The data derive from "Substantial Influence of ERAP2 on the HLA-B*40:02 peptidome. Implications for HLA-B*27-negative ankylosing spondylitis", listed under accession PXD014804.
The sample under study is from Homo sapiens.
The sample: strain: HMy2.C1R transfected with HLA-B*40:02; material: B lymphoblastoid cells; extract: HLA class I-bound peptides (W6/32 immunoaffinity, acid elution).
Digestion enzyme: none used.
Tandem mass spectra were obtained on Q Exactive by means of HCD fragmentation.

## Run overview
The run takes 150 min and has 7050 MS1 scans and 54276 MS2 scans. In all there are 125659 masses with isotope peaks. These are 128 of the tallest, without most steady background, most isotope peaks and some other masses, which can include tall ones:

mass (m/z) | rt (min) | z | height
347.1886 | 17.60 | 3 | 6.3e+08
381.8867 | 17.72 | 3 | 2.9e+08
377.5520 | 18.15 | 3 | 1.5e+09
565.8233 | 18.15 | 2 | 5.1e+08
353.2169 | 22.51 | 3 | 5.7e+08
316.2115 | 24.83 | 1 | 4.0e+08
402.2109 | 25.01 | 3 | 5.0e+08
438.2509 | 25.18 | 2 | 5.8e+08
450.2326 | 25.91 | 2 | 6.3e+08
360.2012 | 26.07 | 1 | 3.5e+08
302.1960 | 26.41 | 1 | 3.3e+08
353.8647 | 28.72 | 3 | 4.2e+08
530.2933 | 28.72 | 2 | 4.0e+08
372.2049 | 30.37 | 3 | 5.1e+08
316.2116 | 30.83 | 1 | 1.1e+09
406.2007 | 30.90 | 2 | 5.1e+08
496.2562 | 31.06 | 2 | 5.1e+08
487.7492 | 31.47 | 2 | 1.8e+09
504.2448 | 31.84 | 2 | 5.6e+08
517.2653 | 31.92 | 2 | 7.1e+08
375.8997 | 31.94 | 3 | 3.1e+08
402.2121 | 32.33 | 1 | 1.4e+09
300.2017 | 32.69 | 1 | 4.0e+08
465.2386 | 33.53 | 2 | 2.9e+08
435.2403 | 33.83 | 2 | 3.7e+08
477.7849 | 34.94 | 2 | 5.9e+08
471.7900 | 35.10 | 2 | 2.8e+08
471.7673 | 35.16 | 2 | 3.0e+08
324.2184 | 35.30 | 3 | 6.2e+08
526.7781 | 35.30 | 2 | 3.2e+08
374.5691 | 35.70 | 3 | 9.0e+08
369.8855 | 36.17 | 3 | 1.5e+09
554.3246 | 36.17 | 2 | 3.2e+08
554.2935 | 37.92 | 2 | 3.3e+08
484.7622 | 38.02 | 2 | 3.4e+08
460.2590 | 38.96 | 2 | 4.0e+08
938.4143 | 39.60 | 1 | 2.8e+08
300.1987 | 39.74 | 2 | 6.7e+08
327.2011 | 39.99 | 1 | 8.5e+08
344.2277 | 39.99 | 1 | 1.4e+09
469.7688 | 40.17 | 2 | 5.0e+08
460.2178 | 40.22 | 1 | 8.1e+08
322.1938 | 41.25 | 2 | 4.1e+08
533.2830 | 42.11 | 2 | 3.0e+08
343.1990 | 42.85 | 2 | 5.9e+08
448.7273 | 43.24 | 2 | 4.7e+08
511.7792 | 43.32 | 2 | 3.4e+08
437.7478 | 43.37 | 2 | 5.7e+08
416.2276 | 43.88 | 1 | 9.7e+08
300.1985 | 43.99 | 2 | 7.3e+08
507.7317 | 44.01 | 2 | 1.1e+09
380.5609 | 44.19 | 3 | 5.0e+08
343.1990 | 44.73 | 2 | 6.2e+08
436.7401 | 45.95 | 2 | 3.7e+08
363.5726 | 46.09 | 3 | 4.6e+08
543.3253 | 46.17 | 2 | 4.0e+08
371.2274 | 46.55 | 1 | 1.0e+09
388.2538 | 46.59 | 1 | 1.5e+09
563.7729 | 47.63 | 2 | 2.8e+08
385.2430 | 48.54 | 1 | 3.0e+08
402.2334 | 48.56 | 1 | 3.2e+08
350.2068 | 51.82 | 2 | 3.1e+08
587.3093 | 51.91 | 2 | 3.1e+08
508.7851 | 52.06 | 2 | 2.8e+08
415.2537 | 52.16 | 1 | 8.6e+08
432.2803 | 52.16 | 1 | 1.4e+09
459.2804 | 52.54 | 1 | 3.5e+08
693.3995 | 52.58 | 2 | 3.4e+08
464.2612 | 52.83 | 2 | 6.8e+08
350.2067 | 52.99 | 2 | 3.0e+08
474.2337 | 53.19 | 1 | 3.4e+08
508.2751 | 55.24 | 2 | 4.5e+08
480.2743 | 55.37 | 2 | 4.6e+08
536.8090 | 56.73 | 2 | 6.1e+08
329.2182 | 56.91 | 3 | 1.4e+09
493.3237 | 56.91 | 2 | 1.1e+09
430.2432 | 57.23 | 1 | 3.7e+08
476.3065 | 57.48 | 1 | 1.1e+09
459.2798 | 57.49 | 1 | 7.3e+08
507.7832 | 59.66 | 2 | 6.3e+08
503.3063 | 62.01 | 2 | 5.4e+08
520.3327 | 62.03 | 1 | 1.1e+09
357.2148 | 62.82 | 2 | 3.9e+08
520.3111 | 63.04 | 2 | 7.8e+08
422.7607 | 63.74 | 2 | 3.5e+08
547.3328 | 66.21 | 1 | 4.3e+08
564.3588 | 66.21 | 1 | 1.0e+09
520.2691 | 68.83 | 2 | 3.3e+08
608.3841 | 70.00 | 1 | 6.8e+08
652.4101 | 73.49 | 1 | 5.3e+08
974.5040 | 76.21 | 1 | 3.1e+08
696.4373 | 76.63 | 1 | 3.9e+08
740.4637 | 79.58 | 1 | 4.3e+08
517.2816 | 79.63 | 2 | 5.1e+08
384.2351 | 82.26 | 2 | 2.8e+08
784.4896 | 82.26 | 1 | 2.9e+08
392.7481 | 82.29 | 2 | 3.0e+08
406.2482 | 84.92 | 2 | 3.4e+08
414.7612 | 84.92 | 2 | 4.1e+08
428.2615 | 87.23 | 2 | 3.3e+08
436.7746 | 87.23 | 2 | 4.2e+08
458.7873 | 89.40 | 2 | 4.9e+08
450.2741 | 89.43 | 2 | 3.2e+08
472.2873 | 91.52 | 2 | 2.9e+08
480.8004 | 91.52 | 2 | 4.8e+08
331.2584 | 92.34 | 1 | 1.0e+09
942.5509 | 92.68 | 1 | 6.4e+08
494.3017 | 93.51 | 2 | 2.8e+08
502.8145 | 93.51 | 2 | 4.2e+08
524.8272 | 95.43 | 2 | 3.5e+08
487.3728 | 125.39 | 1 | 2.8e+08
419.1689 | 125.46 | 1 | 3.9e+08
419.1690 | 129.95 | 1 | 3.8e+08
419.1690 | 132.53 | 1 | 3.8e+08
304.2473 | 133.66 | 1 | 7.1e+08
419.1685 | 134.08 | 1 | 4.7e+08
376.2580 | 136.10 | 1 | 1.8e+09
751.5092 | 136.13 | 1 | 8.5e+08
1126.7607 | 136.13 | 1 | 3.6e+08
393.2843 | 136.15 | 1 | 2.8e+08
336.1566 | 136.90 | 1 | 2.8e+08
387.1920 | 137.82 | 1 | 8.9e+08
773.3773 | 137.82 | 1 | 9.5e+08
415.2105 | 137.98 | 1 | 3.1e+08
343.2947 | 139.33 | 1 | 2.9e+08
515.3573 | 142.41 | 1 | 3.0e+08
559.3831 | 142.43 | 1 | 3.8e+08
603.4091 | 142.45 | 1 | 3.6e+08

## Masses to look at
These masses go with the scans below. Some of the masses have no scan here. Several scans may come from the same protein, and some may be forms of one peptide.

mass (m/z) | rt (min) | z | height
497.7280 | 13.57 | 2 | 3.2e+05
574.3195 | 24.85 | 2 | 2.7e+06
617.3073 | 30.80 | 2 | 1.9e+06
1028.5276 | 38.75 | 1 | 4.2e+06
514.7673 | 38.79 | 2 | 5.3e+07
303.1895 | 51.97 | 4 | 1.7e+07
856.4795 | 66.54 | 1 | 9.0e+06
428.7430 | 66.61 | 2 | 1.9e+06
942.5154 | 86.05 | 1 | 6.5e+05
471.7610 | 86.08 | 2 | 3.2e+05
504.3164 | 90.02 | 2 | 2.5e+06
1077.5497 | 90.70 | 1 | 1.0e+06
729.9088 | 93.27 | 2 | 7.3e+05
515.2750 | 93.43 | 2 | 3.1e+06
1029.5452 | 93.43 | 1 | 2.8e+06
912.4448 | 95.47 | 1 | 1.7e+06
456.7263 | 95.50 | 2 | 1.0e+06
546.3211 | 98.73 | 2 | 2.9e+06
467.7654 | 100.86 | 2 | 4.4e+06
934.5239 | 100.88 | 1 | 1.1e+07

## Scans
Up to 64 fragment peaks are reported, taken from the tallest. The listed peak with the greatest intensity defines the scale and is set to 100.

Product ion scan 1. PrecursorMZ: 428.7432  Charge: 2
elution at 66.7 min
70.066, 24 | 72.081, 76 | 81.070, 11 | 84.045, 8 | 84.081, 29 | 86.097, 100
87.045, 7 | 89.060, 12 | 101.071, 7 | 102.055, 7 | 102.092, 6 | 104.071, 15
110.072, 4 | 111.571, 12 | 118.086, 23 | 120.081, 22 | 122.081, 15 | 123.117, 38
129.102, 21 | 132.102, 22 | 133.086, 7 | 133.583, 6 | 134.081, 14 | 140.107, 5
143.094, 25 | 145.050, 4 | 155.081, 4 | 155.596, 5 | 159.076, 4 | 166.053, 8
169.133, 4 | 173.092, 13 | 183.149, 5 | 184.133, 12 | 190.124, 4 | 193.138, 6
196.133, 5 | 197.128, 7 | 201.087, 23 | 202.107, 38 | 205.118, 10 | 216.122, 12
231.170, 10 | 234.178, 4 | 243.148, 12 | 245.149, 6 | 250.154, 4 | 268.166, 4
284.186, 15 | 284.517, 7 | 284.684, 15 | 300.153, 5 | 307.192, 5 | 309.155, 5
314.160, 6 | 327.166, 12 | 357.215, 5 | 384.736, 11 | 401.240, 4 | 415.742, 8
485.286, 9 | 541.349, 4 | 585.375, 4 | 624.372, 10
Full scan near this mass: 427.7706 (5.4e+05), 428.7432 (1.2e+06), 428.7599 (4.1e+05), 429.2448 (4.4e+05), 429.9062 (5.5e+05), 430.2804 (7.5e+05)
Interpretation: AEVGVPVSV (prob. 0.95)
Source protein: PAN2-PAN3 deadenylation complex catalytic subunit PAN2 (PAN2, Q504Q3)
Peak annotations: 72.081 imm. V; 70.066 imm. P; 118.086 y1; 201.087 b2; 173.092 a2; 205.118 y2; 84.045 imm. E-H2O; 102.055 imm. E; 300.153 b3; 401.240 y4

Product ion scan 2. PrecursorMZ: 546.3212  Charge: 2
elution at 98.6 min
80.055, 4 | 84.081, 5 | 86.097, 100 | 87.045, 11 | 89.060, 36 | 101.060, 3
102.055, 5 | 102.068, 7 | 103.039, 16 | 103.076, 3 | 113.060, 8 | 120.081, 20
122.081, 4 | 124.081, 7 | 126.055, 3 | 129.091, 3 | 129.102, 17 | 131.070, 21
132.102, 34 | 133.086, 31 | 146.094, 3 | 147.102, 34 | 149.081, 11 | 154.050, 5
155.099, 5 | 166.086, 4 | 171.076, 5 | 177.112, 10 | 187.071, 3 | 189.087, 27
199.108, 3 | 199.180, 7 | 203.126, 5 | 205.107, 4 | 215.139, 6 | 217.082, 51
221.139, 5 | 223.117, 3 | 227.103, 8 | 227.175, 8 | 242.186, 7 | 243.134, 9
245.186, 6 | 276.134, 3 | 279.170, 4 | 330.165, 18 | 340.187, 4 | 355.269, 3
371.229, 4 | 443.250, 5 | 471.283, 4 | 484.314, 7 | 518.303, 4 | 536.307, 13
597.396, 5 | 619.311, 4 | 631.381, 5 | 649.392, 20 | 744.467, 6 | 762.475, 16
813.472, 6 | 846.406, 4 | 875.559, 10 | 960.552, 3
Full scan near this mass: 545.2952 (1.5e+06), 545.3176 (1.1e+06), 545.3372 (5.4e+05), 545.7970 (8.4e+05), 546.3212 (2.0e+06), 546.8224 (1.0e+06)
Interpretation: SEILLKEFL (prob. 0.99)
Source protein: Prolyl 3-hydroxylase OGFOD1 (OGFOD1, Q8N543)
Peak annotations: 86.097 imm. L/I; 217.082 b2; 132.102 y1; 189.087 a2; 120.081 imm. F; 649.392 y5; 330.165 b3; 762.475 y6; 536.307 y4; 875.559 y7; 243.134 internal EI; 227.175 internal IL; 199.180 internal IL-CO; 484.314 internal LLKE; 242.186 internal LK; 744.467 y6-H2O; 813.472 b7; 215.139 internal EI-CO; 631.381 y5-H2O; 84.081 imm. K-NH3; 443.250 b4; 102.055 imm. E; 371.229 internal LKE; 279.170 y2; 355.269 internal LLK

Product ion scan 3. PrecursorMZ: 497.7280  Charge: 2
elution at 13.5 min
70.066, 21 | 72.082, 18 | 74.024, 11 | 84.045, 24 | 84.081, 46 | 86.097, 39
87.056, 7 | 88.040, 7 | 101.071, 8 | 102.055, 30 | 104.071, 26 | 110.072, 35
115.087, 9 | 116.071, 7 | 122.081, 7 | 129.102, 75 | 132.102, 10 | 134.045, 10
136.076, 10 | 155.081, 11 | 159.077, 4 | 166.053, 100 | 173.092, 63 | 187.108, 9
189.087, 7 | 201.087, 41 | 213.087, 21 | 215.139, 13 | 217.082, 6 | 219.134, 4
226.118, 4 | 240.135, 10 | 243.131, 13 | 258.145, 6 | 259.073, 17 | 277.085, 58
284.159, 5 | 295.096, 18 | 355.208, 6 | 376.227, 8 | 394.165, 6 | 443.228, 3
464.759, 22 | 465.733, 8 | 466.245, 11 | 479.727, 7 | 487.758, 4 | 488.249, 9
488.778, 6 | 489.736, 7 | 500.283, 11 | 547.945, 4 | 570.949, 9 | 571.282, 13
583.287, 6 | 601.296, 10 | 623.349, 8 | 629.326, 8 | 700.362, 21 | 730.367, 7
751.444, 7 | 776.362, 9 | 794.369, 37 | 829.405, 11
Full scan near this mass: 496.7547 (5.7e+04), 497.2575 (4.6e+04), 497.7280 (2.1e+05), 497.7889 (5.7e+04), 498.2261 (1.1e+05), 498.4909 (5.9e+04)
Interpretation: AENKSAVEM[Oxidation] (prob. 0.99)
Source protein: Tafazzin (TAFAZZIN, Q16635)
Peak annotations: 166.053 y1; 173.092 a2; 277.085 y2-H2O; 84.081 imm. K-NH3; 201.087 b2; 794.369 y7; 102.055 imm. E; 84.045 imm. E-H2O; 700.362 b7; 295.096 y2; 72.082 imm. V; 829.405 b8; 240.135 internal SAV-H2O; 601.296 b6; 776.362 y7-H2O; 465.733 p-CH4SO++; 87.056 imm. N; 583.287 b6-H2O; 258.145 internal SAV; 394.165 y3; 443.228 b4

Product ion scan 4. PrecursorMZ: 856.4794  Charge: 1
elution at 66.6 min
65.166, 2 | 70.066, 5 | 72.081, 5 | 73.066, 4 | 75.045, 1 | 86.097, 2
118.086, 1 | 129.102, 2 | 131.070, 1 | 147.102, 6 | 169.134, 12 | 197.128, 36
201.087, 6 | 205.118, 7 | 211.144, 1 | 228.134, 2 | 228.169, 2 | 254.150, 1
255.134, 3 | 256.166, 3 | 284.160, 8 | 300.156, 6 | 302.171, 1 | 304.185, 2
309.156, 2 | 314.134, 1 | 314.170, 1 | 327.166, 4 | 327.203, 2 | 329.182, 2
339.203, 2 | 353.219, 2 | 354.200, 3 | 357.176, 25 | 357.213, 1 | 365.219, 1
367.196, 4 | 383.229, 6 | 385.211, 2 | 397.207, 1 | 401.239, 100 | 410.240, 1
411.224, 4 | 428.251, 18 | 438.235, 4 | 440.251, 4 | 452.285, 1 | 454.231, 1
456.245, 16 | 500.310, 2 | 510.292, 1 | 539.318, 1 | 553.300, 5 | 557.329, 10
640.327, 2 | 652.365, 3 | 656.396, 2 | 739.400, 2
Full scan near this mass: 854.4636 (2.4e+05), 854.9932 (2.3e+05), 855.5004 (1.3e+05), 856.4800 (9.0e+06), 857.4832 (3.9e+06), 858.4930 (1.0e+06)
The same neutral mass as scan 1, at another charge and at about the same time. Recurring here: that scan's b2, b3, y1, y2 and y4.
Interpretation: AEVGVPVSV (prob. 0.99)
Source protein: PAN2-PAN3 deadenylation complex catalytic subunit PAN2 (PAN2, Q504Q3)
Peak annotations: 401.239 y4; 197.128 internal VP; 357.176 b4; 428.251 a5; 456.245 b5; 169.134 internal VP-CO; 557.329 y6; 284.160 internal PVS; 205.118 y2; 201.087 b2; 300.156 b3; 383.229 y4-H2O; 70.066 imm. P; 72.081 imm. V; 553.300 b6; 438.235 b5-H2O; 256.166 internal VGV; 652.365 b7; 500.310 y5; 739.400 b8; 656.396 y7; 304.185 y3; 385.211 internal EVGV; 353.219 internal VGVP; 329.182 a4; 539.318 y6-H2O; 118.086 y1; 254.150 internal GVP

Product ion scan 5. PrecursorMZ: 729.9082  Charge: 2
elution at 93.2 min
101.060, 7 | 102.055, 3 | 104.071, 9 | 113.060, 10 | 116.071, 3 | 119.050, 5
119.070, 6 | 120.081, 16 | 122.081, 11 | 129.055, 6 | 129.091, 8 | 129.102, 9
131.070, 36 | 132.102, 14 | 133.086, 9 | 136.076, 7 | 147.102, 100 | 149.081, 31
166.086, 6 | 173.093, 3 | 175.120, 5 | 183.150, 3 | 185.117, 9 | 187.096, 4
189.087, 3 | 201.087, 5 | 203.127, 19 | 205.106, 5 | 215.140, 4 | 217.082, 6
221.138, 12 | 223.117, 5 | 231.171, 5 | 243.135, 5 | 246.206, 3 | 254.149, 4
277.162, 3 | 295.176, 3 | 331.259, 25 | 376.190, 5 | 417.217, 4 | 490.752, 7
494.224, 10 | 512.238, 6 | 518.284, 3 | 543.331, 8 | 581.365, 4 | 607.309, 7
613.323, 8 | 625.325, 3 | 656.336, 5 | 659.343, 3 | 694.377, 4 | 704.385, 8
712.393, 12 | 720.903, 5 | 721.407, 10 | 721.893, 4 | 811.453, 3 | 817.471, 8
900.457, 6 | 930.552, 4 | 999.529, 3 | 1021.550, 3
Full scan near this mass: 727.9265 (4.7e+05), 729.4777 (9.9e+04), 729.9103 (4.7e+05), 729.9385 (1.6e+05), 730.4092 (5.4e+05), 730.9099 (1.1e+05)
Interpretation: no peptide assigned

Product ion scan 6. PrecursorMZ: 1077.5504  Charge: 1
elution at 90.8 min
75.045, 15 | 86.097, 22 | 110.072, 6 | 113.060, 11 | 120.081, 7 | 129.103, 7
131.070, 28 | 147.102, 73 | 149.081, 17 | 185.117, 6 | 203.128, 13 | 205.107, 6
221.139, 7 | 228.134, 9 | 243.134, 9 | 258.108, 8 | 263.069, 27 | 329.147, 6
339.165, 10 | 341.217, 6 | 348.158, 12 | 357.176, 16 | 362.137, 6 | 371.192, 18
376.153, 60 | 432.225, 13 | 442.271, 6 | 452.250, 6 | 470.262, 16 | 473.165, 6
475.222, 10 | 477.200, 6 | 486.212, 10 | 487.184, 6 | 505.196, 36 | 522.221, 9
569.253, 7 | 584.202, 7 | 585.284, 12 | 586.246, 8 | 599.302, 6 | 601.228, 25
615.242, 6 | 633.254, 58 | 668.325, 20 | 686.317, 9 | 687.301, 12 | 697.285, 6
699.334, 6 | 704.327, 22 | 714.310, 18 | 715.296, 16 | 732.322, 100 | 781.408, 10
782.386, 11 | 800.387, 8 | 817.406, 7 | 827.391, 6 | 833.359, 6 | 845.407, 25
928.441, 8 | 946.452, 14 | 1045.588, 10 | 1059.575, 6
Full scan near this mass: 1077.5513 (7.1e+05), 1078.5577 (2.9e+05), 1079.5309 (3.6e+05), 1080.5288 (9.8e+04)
Interpretation: M[Oxidation]DIEQVITL (prob. 0.98)
Source protein: 3-hydroxy-3-methylglutaryl-coenzyme A reductase (HMGCR, P04035)
Peak annotations: 732.322 b6; 376.153 b3; 633.254 b5; 505.196 b4; 263.069 b2; 845.407 b7; 86.097 imm. L/I; 704.327 a6; 668.325 b6-CH4SO; 371.192 internal IEQ; 714.310 b6-H2O; 715.296 b6-NH3; 357.176 internal EQV; 470.262 internal IEQV; 946.452 b8; 348.158 a3; 781.408 b7-CH4SO; 339.165 internal EQV-H2O; 243.134 internal IE; 228.134 internal QV; 258.108 internal EQ; 928.441 b8-H2O; 817.406 a7; 569.253 b5-CH4SO; 477.200 a4; 341.217 internal QVI; 827.391 b7-H2O; 615.242 b5-H2O; 487.184 b4-H2O

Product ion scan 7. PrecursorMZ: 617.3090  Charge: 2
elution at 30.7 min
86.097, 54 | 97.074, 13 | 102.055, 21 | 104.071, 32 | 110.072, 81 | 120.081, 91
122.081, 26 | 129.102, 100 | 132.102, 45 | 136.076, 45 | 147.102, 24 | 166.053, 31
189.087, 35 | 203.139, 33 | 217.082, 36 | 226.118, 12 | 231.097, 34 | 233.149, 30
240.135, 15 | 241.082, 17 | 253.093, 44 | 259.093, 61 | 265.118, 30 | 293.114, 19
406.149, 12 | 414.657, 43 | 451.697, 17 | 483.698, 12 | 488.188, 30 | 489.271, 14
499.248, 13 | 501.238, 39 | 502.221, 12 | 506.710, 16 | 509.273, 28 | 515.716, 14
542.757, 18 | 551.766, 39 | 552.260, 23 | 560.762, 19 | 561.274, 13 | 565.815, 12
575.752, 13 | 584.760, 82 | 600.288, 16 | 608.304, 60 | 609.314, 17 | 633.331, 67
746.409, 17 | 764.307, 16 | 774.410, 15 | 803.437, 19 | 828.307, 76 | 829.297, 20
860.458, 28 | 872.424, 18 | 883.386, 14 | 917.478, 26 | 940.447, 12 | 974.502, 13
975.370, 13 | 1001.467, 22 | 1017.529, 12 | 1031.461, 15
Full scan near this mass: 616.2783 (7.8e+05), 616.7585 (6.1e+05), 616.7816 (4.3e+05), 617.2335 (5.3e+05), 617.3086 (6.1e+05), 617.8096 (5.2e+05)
Interpretation: SEDKKFHETL (prob. 0.99)
Source protein: HAUS augmin-like complex subunit 4 (HAUS4, Q9H6D7)
Peak annotations: 120.081 imm. F; 110.072 imm. H; 608.304 p-H2O++; 86.097 imm. L/I; 132.102 y1; 501.238 b8++; 551.766 b9++; 217.082 b2; 189.087 a2; 233.149 y2; 509.273 y8++; 1001.467 b8; 102.055 imm. E; 542.757 b9-H2O++; 872.424 b7; 774.410 y6; 499.248 y4; 1017.529 y8

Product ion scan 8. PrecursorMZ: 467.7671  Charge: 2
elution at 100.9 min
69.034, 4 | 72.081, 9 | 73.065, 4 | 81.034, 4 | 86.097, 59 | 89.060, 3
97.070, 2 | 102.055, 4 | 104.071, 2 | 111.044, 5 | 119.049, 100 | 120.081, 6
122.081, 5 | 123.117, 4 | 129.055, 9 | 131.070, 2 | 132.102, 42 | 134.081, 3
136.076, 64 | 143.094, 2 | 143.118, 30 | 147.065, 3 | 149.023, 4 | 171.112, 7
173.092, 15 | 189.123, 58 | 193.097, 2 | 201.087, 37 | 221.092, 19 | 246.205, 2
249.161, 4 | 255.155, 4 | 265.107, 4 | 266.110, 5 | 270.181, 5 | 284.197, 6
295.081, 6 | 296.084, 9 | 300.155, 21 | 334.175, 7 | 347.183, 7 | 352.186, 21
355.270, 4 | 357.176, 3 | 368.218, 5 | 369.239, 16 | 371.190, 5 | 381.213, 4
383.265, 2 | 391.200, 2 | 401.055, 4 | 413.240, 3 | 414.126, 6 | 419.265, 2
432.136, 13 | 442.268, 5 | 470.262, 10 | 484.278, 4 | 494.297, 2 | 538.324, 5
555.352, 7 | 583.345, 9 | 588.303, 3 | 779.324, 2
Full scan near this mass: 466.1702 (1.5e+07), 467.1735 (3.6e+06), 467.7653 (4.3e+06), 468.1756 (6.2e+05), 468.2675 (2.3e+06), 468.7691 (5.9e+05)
Interpretation: AEVLGLYGL (prob. 0.99)
Source protein: V-type proton ATPase 16 kDa proteolipid subunit c (ATP6V0C, P27449)
Peak annotations: 136.076 imm. Y; 86.097 imm. L/I; 189.123 y2; 132.102 y1; 201.087 b2; 300.155 b3; 352.186 y3; 221.092 internal YG; 173.092 a2; 470.262 b5; 72.081 imm. V; 583.345 b6; 555.352 a6; 334.175 y3-H2O; 171.112 y2-H2O; 284.197 internal LGL; 442.268 a5; 270.181 internal VLG; 102.055 imm. E; 413.240 b4; 383.265 internal VLGL; 391.200 internal GLYG; 193.097 internal YG-CO

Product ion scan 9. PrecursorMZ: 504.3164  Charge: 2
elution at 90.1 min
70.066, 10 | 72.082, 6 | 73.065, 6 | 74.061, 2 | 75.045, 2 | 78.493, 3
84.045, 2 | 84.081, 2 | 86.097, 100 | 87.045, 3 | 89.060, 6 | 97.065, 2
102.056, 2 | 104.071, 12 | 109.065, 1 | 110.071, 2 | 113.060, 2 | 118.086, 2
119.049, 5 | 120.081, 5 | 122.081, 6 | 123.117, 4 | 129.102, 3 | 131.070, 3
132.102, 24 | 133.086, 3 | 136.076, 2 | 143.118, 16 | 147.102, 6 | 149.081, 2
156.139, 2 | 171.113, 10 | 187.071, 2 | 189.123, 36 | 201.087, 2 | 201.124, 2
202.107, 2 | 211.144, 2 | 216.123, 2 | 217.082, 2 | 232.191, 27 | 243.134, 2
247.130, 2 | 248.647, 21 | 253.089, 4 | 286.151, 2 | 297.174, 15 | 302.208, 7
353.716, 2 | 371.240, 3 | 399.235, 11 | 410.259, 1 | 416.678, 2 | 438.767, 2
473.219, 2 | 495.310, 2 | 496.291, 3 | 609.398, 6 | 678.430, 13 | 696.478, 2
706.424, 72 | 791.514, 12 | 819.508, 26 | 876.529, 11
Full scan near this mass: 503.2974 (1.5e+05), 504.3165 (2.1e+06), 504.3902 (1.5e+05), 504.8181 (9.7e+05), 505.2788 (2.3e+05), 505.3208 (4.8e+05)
Interpretation: REIPPLLGL (prob. 0.99)
Source protein: HAUS augmin-like complex subunit 4 (HAUS4, Q9H6D7)
Peak annotations: 86.097 imm. L/I; 706.424 b6; 189.123 y2; 819.508 b7; 132.102 y1; 248.647 b4++; 297.174 b5++; 678.430 a6; 791.514 a7; 399.235 b3; 876.529 b8; 70.066 imm. P; 171.113 y2-H2O; 302.208 y3; 609.398 y6; 371.240 a3; 496.291 b4; 438.767 b8++; 84.045 imm. E-H2O; 102.056 imm. E; 286.151 b2; 353.716 b6++; 243.134 internal EI; 495.310 p-H2O++; 211.144 internal IP; 410.259 b7++

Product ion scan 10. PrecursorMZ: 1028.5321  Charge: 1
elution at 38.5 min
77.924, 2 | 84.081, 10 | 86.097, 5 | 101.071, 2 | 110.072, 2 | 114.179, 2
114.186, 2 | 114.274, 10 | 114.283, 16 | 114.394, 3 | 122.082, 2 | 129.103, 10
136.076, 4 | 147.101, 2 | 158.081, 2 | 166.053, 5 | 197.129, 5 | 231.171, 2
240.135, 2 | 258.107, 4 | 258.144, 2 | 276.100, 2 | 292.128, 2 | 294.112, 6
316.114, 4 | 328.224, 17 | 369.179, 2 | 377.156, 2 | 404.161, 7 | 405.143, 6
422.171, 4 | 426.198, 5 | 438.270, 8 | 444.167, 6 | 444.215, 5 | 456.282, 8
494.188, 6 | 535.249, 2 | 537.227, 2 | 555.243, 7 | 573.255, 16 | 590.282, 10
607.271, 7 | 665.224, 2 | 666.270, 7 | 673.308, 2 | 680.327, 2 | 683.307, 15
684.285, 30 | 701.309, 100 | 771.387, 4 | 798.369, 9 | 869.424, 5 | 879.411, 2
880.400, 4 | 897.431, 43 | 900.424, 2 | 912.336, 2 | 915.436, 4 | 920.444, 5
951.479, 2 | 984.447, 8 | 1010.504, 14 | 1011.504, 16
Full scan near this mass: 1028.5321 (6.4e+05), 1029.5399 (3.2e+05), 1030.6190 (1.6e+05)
Interpretation: KEGEEQPVL (prob. 0.90)
Source protein: E3 ubiquitin-protein ligase UBR5 (UBR5, O95071)
Peak annotations: 701.309 b6; 897.431 b8; 684.285 b6-NH3; 328.224 y3; 573.255 b5; 1011.504 p-NH3; 683.307 b6-H2O; 1010.504 p-H2O; 84.081 imm. K-NH3; 798.369 b7; 456.282 y4; 438.270 y4-H2O; 555.243 b5-H2O; 197.129 internal PV; 444.215 b4; 426.198 b4-H2O; 86.097 imm. L/I; 258.107 internal EQ; 316.114 internal EGE; 771.387 y7; 880.400 b8-NH3; 900.424 y8; 879.411 b8-H2O; 231.171 y2; 101.071 imm. Q; 258.144 b2

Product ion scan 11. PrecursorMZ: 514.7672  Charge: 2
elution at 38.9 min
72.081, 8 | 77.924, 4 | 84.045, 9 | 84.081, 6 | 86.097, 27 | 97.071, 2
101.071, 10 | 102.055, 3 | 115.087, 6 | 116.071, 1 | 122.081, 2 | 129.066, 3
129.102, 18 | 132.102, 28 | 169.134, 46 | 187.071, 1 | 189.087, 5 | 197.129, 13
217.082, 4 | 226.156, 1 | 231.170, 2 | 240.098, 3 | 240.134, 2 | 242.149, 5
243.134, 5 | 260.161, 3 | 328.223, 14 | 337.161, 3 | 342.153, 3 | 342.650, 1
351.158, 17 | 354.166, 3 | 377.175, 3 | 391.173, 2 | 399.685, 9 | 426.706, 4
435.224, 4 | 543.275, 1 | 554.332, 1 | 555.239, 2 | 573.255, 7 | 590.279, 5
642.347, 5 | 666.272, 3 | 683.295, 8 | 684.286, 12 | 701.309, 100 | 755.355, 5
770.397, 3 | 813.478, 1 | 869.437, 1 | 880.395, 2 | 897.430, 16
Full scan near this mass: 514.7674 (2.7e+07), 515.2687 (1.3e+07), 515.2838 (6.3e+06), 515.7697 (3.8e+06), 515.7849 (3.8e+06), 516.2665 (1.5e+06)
Same neutral mass as scan 10, in a different charge state and at about the same time. Recurring here: scan 10's b5, b6, b8, y2 and y3.
Interpretation: KEGEEQPVL (prob. 0.99)
Source protein: E3 ubiquitin-protein ligase UBR5 (UBR5, O95071)
Peak annotations: 701.309 b6; 169.134 internal PV-CO; 132.102 y1; 86.097 imm. L/I; 351.158 b6++; 897.430 b8; 328.223 y3; 197.129 internal PV; 684.286 b6-NH3; 101.071 imm. Q; 399.685 b7++; 84.045 imm. E-H2O; 683.295 b6-H2O; 72.081 imm. V; 573.255 b5; 84.081 imm. K-NH3; 342.153 b6-H2O++; 102.055 imm. E; 240.134 b2-H2O; 555.239 b5-H2O; 231.170 y2; 391.173 b7-NH3++; 869.437 a8; 187.071 internal EG

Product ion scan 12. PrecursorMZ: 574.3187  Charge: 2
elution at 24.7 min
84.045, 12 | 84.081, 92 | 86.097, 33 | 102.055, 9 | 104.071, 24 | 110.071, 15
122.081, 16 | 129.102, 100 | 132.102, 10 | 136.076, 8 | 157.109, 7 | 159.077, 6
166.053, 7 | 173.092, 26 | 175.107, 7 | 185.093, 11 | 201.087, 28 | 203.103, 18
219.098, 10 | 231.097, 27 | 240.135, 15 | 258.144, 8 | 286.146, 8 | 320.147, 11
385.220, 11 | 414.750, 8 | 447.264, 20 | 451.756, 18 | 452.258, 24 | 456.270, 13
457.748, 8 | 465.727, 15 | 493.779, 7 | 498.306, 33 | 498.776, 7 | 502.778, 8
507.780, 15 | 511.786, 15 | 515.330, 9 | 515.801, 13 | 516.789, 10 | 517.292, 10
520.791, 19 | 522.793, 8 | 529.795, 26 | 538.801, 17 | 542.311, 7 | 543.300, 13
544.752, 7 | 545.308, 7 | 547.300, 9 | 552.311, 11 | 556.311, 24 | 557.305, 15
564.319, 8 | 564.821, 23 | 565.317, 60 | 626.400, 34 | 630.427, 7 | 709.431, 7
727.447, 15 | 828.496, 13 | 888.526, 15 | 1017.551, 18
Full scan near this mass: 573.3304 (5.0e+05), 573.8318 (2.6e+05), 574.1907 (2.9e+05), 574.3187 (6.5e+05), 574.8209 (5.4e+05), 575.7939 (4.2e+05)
Interpretation: REVLKTTTEA (prob. 0.99)
Source protein: 3-hydroxy-3-methylglutaryl-coenzyme A reductase (HMGCR, P04035)
Peak annotations: 84.081 imm. K-NH3; 565.317 p-H2O++; 626.400 b5; 498.306 b4; 86.097 imm. L/I; 201.087 y2-H2O; 529.795 b9++; 520.791 b9-H2O++; 727.447 b6; 456.270 b8-H2O++; 828.496 b7; 84.045 imm. E-H2O; 320.147 y3; 385.220 b3; 219.098 y2; 102.055 imm. E; 414.750 b7++; 286.146 b2; 709.431 b6-H2O

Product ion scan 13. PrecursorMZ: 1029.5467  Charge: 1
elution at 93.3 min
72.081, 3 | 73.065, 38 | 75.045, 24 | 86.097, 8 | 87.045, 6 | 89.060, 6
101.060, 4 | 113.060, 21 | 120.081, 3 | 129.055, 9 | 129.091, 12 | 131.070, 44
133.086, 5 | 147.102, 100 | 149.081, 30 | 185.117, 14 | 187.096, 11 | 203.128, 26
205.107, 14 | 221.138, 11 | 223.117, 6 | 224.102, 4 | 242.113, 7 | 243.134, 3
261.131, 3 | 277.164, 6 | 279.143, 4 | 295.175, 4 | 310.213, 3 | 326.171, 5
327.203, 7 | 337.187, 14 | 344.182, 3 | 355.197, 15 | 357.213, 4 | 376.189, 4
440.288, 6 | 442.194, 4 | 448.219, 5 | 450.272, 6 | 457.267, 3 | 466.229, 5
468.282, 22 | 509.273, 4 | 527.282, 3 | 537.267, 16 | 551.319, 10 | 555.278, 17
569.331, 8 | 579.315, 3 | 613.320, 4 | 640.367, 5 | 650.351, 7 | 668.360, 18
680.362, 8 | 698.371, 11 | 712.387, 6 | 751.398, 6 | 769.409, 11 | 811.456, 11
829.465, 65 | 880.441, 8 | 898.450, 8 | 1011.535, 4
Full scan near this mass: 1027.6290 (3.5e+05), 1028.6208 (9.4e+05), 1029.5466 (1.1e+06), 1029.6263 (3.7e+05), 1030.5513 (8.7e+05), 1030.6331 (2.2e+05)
Interpretation: AEPGSILTEL (prob. 0.99)
Source protein: E3 ubiquitin-protein ligase UBR5 (UBR5, O95071)
Peak annotations: 829.465 y8; 468.282 internal PGSIL; 668.360 b7; 555.278 b6; 537.267 b6-H2O; 355.197 internal PGSI; 811.456 y8-H2O; 769.409 b8; 86.097 imm. L/I; 898.450 b9; 569.331 internal PGSILT; 880.441 b9-H2O; 650.351 b7-H2O; 242.113 internal PGS; 751.398 b8-H2O; 640.367 a7; 442.194 b5; 224.102 internal PGS-H2O; 1011.535 p-H2O; 457.267 y4-H2O; 344.182 y3-H2O; 527.282 a6; 243.134 y2-H2O

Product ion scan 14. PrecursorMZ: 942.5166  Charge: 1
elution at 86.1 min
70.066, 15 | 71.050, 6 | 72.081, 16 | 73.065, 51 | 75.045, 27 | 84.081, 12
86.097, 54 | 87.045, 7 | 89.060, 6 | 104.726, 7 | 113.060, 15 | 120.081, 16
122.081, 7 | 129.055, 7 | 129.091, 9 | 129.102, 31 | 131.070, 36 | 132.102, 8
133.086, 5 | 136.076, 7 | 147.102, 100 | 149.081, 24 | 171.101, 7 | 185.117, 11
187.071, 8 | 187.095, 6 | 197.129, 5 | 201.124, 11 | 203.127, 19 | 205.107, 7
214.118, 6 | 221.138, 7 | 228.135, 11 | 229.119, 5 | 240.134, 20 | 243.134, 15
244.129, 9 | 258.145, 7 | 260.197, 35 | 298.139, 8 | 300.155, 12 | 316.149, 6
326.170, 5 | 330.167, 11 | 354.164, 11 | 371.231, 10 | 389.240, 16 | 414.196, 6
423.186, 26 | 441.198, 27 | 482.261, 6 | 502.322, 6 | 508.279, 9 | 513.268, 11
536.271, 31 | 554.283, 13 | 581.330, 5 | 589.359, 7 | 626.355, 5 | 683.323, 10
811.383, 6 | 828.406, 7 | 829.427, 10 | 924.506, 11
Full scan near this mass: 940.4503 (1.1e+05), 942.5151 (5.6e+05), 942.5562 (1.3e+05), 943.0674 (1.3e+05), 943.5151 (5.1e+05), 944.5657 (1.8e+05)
Interpretation: [Gln->pyro-Glu]-QELSLEKL (prob. 0.99)
Source protein: TraB domain-containing protein (TRABD, Q9H4I3)
Peak annotations: 86.097 imm. L/I; 260.197 y2; 536.271 b5-H2O; 441.198 b4; 423.186 b4-H2O; 389.240 y3; 554.283 b5; 84.081 imm. K-NH3; 924.506 p-H2O; 354.164 b3; 330.167 internal ELS; 371.231 y3-H2O; 683.323 b6; 132.102 y1; 589.359 y5; 502.322 y4; 326.170 a3

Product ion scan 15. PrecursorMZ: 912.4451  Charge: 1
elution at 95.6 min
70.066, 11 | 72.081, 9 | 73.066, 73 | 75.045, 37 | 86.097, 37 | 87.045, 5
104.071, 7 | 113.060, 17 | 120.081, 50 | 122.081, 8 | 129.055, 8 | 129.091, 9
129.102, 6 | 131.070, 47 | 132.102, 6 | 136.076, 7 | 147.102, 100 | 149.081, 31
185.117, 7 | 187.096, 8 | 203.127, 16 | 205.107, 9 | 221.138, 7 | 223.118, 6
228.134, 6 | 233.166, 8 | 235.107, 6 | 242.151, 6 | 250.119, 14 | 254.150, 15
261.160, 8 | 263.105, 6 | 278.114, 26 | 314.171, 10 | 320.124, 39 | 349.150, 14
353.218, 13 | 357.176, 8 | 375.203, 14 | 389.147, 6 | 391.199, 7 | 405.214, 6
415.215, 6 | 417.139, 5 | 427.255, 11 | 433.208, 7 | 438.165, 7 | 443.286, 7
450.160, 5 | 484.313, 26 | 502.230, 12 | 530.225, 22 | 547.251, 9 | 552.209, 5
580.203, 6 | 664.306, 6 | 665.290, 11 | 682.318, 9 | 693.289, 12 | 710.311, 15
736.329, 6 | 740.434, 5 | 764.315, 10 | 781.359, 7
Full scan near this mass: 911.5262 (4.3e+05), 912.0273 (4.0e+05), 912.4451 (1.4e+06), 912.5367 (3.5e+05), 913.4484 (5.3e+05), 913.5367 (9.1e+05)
Interpretation: GDFLNYAL (prob. 0.98)
Source protein: E3 ubiquitin-protein ligase UBR5 (UBR5, O95071)
Peak annotations: 120.081 imm. F; 320.124 b3; 86.097 imm. L/I; 530.225 b5-NH3; 710.311 b6; 349.150 internal NYA; 375.203 internal FLN; 693.289 b6-NH3; 547.251 b5; 682.318 a6; 433.208 b4; 391.199 internal LNY; 136.076 imm. Y; 405.214 a4; 132.102 y1

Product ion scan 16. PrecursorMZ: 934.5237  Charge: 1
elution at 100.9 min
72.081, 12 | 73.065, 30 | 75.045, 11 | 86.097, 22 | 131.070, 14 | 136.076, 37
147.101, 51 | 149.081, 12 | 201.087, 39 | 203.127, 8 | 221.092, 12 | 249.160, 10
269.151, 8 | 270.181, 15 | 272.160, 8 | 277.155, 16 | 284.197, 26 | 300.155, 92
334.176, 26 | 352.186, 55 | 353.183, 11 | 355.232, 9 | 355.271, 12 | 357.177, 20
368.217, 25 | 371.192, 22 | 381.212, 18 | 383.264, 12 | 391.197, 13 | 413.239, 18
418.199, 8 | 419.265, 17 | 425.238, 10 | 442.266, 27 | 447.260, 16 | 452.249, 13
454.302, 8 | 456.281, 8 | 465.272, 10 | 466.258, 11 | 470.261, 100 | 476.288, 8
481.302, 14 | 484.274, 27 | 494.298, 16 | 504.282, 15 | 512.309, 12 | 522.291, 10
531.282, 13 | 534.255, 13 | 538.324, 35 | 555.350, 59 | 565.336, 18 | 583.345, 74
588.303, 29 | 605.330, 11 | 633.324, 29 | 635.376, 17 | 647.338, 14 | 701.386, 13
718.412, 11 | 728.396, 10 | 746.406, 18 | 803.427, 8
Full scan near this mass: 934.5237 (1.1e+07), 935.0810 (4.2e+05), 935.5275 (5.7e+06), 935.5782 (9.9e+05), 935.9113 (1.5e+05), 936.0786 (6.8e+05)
Same neutral mass as scan 8, at another charge and at about the same time. Recurring here: scan 8's b2, b3, b4, b5, b6 and y3.
Interpretation: AEVLGLYGL (prob. 0.99)
Source protein: V-type proton ATPase 16 kDa proteolipid subunit c (ATP6V0C, P27449)
Peak annotations: 470.261 b5; 300.155 b3; 583.345 b6; 555.350 a6; 352.186 y3; 201.087 b2; 136.076 imm. Y; 442.266 a5; 334.176 y3-H2O; 284.197 internal LGL; 86.097 imm. L/I; 413.239 b4; 565.336 b6-H2O; 746.406 b7; 635.376 y6; 447.260 y4-H2O; 277.155 internal LY; 270.181 internal VLG; 452.249 b5-H2O; 391.197 internal GLYG; 221.092 internal YG; 383.264 internal VLGL; 72.081 imm. V; 718.412 a7; 522.291 y5; 249.160 internal LY-CO; 465.272 y4; 728.396 b7-H2O; 272.160 a3; 803.427 b8

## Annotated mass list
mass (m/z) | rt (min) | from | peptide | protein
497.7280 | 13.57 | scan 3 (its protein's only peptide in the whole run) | AENKSAVEM[Oxidation] | TAFAZZIN (rests on one peptide)
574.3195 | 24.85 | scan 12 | REVLKTTTEA | HMGCR
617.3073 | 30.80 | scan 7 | SEDKKFHETL | HAUS4
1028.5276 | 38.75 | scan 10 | KEGEEQPVL | UBR5
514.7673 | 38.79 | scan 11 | KEGEEQPVL | UBR5
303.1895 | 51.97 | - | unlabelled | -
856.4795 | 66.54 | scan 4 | AEVGVPVSV | PAN2
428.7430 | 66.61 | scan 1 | AEVGVPVSV | PAN2
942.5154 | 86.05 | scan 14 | [Gln->pyro-Glu]-QELSLEKL | TRABD
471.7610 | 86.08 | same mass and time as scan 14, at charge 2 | [Gln->pyro-Glu]-QELSLEKL | TRABD
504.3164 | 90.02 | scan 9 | REIPPLLGL | HAUS4
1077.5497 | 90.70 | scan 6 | M[Oxidation]DIEQVITL | HMGCR
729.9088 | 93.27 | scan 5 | unlabelled | -
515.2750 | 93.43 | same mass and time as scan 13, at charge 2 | AEPGSILTEL | UBR5
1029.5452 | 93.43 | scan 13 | AEPGSILTEL | UBR5
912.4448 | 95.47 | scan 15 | GDFLNYAL | UBR5
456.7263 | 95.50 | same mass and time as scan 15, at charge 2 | GDFLNYAL | UBR5
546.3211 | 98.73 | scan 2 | SEILLKEFL | OGFOD1
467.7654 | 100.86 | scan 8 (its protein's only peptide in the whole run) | AEVLGLYGL | ATP6V0C (rests on one peptide)
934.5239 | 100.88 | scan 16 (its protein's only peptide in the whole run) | AEVLGLYGL | ATP6V0C (rests on one peptide)

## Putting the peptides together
- Scans 6 and 12: 2 peptides of 3-hydroxy-3-methylglutaryl-coenzyme A reductase (HMGCR, P04035). These scans cover residues 318-326 and 718-727 of its 888 residues.
- Scans 7 and 9: 2 peptides of HAUS augmin-like complex subunit 4 (HAUS4, Q9H6D7). These scans cover residues 106-115 and 134-142 of its 363 residues.
- Scans 10, 11, 13 and 15: 3 peptides of E3 ubiquitin-protein ligase UBR5 (UBR5, O95071). These scans cover residues 1915-1922, 2120-2128 and 2206-2215 of its 2799 residues.